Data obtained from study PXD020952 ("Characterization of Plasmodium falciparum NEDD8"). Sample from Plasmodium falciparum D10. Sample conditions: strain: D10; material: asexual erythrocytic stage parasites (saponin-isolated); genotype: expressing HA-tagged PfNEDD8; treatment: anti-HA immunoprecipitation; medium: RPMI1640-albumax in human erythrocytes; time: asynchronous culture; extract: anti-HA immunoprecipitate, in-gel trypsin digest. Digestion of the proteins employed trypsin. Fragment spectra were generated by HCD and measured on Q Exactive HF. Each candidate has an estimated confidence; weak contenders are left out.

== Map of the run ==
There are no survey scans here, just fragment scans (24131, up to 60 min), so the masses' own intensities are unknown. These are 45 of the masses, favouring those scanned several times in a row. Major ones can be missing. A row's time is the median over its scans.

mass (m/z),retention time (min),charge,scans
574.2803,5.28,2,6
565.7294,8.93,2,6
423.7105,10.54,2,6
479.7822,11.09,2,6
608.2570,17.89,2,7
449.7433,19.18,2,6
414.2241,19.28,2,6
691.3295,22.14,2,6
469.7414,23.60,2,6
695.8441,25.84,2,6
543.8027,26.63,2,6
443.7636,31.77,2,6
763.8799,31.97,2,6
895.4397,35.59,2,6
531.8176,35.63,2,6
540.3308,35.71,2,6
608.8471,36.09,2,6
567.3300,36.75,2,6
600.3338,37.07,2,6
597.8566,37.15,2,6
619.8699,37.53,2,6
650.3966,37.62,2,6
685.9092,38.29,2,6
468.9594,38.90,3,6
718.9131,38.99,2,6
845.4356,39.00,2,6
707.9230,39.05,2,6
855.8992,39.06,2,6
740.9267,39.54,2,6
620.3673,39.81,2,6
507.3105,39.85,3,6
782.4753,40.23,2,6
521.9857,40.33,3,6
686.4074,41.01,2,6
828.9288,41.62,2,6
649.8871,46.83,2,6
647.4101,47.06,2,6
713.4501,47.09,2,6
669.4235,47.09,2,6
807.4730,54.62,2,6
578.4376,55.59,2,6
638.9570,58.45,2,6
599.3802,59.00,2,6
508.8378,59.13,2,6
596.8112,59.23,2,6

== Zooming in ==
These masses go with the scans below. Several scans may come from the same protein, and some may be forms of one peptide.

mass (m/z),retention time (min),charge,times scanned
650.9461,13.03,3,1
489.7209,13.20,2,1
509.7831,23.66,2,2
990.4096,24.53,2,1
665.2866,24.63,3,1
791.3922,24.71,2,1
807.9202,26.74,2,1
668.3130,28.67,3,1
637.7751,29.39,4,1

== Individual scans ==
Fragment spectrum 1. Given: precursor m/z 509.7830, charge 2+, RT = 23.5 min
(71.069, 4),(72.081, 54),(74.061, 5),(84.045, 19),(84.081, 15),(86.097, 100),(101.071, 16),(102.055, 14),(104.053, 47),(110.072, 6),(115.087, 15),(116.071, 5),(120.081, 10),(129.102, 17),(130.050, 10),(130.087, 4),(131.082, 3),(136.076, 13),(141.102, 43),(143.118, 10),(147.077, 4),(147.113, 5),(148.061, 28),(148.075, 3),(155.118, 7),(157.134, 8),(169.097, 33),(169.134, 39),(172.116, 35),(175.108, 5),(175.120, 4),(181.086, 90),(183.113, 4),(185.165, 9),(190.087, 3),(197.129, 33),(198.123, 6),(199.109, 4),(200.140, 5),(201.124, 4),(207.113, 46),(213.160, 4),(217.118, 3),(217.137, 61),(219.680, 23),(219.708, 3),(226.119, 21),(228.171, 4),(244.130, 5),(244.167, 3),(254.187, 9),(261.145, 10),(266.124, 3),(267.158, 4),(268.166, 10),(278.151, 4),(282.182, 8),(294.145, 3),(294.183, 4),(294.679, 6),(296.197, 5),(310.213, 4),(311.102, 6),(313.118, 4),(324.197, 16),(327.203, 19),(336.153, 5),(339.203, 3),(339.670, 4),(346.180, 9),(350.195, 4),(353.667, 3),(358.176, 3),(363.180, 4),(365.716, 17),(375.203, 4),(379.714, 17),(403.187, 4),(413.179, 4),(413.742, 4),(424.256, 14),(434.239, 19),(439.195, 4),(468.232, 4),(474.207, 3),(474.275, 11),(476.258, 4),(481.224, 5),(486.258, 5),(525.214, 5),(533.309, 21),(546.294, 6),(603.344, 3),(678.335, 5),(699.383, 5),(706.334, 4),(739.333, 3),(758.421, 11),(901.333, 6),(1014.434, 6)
Putative IDs: no reliable match

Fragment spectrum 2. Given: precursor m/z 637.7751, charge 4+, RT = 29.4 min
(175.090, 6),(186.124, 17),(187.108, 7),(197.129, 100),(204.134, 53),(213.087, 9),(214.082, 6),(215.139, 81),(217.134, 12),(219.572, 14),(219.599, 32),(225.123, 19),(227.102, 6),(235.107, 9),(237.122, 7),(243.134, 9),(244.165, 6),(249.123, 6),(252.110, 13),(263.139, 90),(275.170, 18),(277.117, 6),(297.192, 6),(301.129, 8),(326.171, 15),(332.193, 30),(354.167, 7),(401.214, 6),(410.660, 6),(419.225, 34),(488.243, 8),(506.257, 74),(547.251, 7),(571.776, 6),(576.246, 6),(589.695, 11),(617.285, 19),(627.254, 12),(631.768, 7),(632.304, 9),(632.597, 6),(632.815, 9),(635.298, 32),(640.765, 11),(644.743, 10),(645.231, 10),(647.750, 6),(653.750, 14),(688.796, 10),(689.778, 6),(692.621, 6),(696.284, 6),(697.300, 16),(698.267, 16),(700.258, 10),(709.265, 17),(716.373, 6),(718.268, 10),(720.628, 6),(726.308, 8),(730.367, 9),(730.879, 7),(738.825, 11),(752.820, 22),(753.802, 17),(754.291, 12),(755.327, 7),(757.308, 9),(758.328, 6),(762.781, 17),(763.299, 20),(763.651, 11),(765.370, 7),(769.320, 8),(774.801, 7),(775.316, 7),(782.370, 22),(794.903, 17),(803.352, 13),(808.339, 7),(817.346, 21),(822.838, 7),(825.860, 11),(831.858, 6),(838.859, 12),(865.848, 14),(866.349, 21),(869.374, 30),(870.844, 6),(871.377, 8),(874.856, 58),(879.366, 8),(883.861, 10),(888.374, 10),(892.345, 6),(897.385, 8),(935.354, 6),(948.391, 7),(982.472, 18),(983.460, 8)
Putative IDs:
1. EIETYHNLLEGGQEDFESSGAGK and a calcium ion in place of two protons (+37.947 Da), position not fixed by the fragments (90%)
Interpreted peaks:
ion	m/z
y2-H2O	186.124
y2-NH3	187.108
y2	204.134
a2	215.139
b2-H2O	225.123
b2	243.134
int(FE-CO)	249.123
int(HN)	252.110
y3	275.170
int(FE)	277.117
int(YH)	301.129
y4	332.193
b3-H2O	354.167
y5-H2O	401.214
y5	419.225
y6-H2O	488.243
y6	506.257
y7-H2O	617.285
b10-H2O++	631.768
y7	635.298
b12-H2O++	688.796
y19+++	692.621
y14-H2O++	709.265
y14++	718.268
y20+++	726.308
b13-H2O++	752.820
b6-H2O	755.327
y21+++	769.320
y15++	774.801
y8	782.370
b14-H2O++	817.346
y16-NH3++	822.838
b7-H2O	869.374
b15-H2O++	874.856
y17-H2O++	879.366
b15++	883.861
y17++	888.374
y9	897.385
b16-H2O++	948.391
b8-H2O	982.472

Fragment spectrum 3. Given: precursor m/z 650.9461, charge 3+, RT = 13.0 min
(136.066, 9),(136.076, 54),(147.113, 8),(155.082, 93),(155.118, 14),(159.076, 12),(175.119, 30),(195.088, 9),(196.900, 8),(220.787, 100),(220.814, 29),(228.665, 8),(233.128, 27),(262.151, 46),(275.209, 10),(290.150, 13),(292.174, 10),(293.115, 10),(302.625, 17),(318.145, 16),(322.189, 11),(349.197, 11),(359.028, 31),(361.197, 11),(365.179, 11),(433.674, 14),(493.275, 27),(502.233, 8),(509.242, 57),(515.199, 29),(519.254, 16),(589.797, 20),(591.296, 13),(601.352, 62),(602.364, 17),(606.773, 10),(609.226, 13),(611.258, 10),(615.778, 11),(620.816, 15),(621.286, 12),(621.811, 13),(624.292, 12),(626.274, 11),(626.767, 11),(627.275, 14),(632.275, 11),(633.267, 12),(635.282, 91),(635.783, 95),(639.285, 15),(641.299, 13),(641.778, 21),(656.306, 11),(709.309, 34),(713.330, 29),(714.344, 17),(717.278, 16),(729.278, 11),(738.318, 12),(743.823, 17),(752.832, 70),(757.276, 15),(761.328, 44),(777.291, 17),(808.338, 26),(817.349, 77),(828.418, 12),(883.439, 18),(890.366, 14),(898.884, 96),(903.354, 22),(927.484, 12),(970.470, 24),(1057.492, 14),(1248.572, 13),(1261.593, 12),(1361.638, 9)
Putative IDs: unidentified

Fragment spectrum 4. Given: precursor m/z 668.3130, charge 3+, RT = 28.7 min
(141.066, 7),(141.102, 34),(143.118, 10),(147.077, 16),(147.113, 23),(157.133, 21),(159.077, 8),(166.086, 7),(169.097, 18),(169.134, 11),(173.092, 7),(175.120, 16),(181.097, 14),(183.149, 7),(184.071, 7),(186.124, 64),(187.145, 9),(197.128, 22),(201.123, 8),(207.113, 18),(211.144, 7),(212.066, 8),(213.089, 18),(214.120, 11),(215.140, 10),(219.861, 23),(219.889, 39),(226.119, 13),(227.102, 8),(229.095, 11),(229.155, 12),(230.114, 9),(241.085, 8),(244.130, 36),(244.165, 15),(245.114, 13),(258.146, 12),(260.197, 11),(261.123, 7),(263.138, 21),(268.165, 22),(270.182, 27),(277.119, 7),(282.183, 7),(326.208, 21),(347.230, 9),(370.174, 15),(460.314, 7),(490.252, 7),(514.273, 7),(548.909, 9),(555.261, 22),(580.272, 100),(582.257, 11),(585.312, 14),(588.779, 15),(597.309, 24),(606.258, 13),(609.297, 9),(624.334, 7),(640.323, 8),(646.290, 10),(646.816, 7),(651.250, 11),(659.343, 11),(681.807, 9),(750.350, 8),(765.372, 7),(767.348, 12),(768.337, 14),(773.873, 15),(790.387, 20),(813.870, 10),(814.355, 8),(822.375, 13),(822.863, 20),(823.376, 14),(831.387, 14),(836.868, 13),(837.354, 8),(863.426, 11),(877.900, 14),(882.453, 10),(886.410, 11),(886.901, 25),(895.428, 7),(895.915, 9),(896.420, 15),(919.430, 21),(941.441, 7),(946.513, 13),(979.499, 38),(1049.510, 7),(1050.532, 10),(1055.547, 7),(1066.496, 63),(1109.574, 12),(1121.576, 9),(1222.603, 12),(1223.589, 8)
Putative IDs:
1. NVQDAIADAEQRGEHALK plus a calcium ion in place of two protons (+37.947 Da), site not determined (90%)
Interpreted peaks:
ion	m/z
y1	147.113
a2	186.124
b2	214.120
y2	260.197
y10-NH3++	580.272
y10++	588.779
y11++	646.290
y12++	681.807
y14-NH3++	765.372
b14++	768.337
y14++	773.873
y15-H2O++	822.375
y15-NH3++	822.863
y15++	831.387
b15++	836.868
y16-H2O++	886.410
y16-NH3++	886.901
y16++	895.428

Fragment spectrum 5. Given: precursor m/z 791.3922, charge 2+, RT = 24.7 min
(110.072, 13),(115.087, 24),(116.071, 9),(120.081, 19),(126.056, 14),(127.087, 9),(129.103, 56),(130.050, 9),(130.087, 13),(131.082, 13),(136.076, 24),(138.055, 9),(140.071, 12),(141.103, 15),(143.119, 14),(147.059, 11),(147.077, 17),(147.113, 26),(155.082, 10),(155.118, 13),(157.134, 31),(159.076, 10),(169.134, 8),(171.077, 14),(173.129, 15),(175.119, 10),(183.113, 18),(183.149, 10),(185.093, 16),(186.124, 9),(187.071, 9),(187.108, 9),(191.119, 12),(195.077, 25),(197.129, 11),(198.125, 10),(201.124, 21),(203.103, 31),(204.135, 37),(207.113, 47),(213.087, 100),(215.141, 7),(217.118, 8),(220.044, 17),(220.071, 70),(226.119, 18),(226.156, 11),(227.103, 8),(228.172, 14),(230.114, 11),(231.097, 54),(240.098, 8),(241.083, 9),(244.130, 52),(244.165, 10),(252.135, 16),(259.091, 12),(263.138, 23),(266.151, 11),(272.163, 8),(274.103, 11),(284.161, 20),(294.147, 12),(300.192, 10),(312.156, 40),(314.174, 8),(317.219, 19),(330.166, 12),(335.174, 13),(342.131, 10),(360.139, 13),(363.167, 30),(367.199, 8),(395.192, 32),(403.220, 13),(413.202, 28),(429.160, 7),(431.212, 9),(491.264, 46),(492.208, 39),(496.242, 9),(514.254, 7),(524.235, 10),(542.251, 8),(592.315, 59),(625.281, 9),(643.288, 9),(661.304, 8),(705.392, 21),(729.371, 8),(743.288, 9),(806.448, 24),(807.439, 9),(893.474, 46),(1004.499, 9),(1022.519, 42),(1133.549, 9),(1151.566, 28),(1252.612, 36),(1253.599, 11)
Putative IDs:
1. ETVTEESTITC(pam)LGK (90%)
Protein: Elongation factor 2 (PF3D7_1451100, Q8IKW5)
Interpreted peaks:
ion	m/z
y1-H2O	129.103
y1-NH3	130.087
y1	147.113
y2-H2O	186.124
y2-NH3	187.108
a2	203.103
y2	204.135
b2-H2O	213.087
b2	231.097
y3-NH3	300.192
b3-H2O	312.156
y3	317.219
b3	330.166
int(TEE-H2O)	342.131
int(TEE)	360.139
a4	403.220
b4-H2O	413.202
b4	431.212
y4	491.264
b5-H2O	542.251
y5	592.315
y6	705.392
y7	806.448
y8	893.474
y9-H2O	1004.499
y9	1022.519
y10-H2O	1133.549
y10	1151.566
y11	1252.612

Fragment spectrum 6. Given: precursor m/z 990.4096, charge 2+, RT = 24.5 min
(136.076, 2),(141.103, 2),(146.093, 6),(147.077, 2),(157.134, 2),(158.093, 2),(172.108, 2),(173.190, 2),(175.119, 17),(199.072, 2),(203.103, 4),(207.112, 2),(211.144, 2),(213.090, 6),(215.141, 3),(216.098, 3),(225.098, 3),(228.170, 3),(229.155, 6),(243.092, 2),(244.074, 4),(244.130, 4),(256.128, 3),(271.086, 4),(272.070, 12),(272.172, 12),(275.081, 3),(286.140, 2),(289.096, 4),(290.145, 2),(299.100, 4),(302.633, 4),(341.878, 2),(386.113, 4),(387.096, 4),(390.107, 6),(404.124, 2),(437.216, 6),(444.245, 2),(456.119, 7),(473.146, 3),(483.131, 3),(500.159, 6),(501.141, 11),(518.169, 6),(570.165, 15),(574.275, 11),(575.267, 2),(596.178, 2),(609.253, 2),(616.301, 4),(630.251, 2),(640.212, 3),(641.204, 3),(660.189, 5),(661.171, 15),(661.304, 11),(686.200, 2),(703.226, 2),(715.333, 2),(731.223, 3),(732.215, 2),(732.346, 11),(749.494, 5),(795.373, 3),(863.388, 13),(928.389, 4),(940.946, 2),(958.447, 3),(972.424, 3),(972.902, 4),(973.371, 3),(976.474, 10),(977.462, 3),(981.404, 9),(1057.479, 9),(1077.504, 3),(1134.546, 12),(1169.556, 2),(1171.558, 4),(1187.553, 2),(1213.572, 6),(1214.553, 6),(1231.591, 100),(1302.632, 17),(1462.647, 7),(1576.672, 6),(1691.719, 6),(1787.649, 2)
Putative IDs:
1. QC(cam)DNC(cam)APGTLMASHFDR (99%)
Protein: Ribosomal protein S27a, putative (PF3D7_1402500, Q8IM64)
Interpreted peaks:
ion	m/z
y1-NH3	158.093
y1	175.119
int(TL)	215.141
int(SH)	225.098
int(PGT)	256.128
b2-H2O	271.086
b2-NH3	272.070
int(NC(cam))	275.081
b2	289.096
y2	290.145
b3-H2O	386.113
b3-NH3	387.096
int(C(cam)DN)	390.107
b3	404.124
y3	437.216
b4-H2O	500.159
b4-NH3	501.141
b4	518.169
y4	574.275
y11++	616.301
b5-H2O	660.189
b5-NH3	661.171
y5	661.304
b6-H2O	731.223
b6-NH3	732.215
y6	732.346
y7	863.388
y8-H2O	958.447
y8	976.474
parent-H2O++	981.404
y9	1077.504
y10	1134.546
y11-H2O	1213.572
y11-NH3	1214.553
y11	1231.591
y12	1302.632
y13	1462.647
y15	1691.719

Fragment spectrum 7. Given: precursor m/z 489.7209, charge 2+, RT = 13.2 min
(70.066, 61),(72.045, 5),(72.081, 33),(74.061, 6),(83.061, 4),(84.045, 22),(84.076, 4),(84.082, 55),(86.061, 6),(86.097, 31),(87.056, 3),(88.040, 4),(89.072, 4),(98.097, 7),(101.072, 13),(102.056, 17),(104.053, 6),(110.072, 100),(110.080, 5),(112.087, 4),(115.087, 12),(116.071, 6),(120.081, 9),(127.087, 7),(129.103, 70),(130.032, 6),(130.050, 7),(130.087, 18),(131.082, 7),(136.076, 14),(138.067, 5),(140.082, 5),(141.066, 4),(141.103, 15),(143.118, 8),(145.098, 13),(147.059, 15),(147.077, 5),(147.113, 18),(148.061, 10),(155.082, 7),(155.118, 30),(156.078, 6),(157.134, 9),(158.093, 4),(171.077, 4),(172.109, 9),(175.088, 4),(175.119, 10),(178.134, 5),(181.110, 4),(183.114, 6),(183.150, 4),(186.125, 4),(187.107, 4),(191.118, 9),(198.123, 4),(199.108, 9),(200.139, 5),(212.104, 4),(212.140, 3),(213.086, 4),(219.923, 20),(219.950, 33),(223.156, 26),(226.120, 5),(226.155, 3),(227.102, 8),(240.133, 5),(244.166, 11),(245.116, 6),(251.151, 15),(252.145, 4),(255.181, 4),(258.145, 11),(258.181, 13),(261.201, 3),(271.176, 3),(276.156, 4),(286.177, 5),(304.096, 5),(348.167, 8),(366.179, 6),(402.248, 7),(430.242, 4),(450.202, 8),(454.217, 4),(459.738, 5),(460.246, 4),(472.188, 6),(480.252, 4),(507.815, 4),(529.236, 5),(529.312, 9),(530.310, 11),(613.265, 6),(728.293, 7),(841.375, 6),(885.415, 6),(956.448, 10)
Putative IDs:
1. HLDYC(pam)EK (75%)
Protein: 60S ribosomal protein L2 (PF3D7_0516900, Q8I3T9), if the peptide is right
Interpreted peaks:
ion	m/z
imm(E-H2O)	84.045
imm(K-NH3)	84.082
imm(L/I)	86.097
imm(D)	88.040
imm(E)	102.056
imm(H)	110.072
y1-H2O	129.103
y1-NH3	130.087
imm(Y)	136.076
y1	147.113
a2	223.156
b2	251.151
y2-H2O	258.145
y2	276.156
b3-H2O	348.167
b3	366.179
y3	450.202
b4	529.236
y4	613.265
y5	728.293
y6	841.375

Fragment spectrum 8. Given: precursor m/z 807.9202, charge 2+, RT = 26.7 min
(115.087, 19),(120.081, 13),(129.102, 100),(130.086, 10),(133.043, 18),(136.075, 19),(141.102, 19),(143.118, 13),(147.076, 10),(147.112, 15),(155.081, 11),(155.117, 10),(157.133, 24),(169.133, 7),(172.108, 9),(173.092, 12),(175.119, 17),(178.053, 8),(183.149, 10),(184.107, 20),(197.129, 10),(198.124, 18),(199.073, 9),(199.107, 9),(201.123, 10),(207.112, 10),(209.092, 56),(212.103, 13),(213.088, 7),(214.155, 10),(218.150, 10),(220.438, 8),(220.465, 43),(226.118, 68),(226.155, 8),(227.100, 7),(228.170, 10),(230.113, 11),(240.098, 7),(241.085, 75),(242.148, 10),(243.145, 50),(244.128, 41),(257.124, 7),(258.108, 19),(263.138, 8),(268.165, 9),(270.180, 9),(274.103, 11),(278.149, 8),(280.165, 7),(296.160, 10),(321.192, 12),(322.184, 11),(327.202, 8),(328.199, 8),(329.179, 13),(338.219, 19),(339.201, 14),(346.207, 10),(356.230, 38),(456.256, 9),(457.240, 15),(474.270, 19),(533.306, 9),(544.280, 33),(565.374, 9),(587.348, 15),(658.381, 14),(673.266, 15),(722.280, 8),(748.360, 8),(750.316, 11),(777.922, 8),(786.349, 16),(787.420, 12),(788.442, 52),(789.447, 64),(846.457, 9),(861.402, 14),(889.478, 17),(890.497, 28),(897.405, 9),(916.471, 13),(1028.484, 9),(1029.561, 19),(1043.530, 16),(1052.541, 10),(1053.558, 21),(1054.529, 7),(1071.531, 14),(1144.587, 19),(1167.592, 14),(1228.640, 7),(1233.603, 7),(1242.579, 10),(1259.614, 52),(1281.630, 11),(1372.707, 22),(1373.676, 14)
Putative IDs:
1. NKLN(deam)DLEEALQQAK (99%)
Interpreted peaks:
ion	m/z
y1-H2O	129.102
y1-NH3	130.086
y1	147.112
y2-NH3	201.123
y2	218.150
b2-NH3	226.118
b2	243.145
y3-H2O	328.199
y3-NH3	329.179
b3-H2O	338.219
b3-NH3	339.201
y3	346.207
b3	356.230
y4-H2O	456.256
y4-NH3	457.240
y4	474.270
y5	587.348
y6	658.381
y7	787.420
y8	916.471
b9	1028.484
y9	1029.561
y10	1144.587
y11-NH3	1242.579
y11	1259.614
y12	1372.707

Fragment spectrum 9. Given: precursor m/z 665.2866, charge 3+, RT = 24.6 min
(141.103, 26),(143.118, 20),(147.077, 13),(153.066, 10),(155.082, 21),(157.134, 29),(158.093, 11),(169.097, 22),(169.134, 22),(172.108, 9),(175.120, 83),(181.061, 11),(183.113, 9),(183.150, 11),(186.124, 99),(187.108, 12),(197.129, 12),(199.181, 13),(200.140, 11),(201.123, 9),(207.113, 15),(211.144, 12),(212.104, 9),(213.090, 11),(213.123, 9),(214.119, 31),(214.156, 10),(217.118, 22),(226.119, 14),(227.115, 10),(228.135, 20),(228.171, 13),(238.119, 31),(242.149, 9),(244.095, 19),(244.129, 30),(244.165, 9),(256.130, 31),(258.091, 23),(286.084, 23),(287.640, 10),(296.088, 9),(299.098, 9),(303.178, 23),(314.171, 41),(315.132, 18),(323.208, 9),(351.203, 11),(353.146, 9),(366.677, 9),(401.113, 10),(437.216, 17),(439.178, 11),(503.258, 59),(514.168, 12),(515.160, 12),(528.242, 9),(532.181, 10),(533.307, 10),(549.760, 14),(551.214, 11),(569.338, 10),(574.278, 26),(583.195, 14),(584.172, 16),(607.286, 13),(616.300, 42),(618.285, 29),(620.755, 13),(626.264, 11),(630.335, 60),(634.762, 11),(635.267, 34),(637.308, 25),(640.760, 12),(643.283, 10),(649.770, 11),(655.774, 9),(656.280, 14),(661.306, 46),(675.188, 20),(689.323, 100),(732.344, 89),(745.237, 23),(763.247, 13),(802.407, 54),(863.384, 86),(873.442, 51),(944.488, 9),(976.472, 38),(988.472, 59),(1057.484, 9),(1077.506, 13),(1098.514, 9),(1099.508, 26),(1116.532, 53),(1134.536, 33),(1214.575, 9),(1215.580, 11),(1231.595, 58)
Relative to scan 6, the neutral mass is about 14.03 Da heavier. Shared peaks include scan 6's y5, y6, y7, y8, y9, y10, y11 and y11++.
Putative IDs:
1. QC(pam)DNC(cam)APGTLMASHFDR (75%)
Protein: Ribosomal protein S27a, putative (PF3D7_1402500, Q8IM64), if the peptide is right
Interpreted peaks:
ion	m/z
y1-NH3	158.093
y1	175.120
int(APG)	226.119
int(PGT-H2O)	238.119
int(PGT)	256.130
b2-NH3	286.084
y4++	287.640
y6++	366.677
b3-NH3	401.113
y3	437.216
b4-H2O	514.168
b4-NH3	515.160
b4	532.181
y4	574.278
y11-H2O++	607.286
y11++	616.300
y5	661.306
b5-NH3	675.188
y6	732.344
b6-H2O	745.237
b6	763.247
y7	863.384
y8	976.472
y9	1077.506
y10-H2O	1116.532
y10	1134.536
y11-NH3	1214.575
y11-NH3 iso1	1215.580
y11	1231.595

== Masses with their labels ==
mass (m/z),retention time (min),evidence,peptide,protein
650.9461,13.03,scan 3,unknown,-
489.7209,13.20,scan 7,HLDYC(pam)EK (uncertain),"60S ribosomal protein L2 (Q8I3T9), if the peptide is right"
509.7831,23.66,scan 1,unknown,-
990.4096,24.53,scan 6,QC(cam)DNC(cam)APGTLMASHFDR,"Ribosomal protein S27a, putative (Q8IM64)"
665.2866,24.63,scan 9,QC(pam)DNC(cam)APGTLMASHFDR (uncertain),"Ribosomal protein S27a, putative (Q8IM64), if the peptide is right"
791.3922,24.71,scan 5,ETVTEESTITC(pam)LGK,Elongation factor 2 (Q8IKW5)
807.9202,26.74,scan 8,NKLN(deam)DLEEALQQAK,-
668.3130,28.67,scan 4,NVQDAIADAEQRGEHALK with a calcium ion in place of two protons (+37.947 Da) (unlocalised),-
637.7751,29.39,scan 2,EIETYHNLLEGGQEDFESSGAGK with a calcium ion in place of two protons (+37.947 Da); the site is not settled,-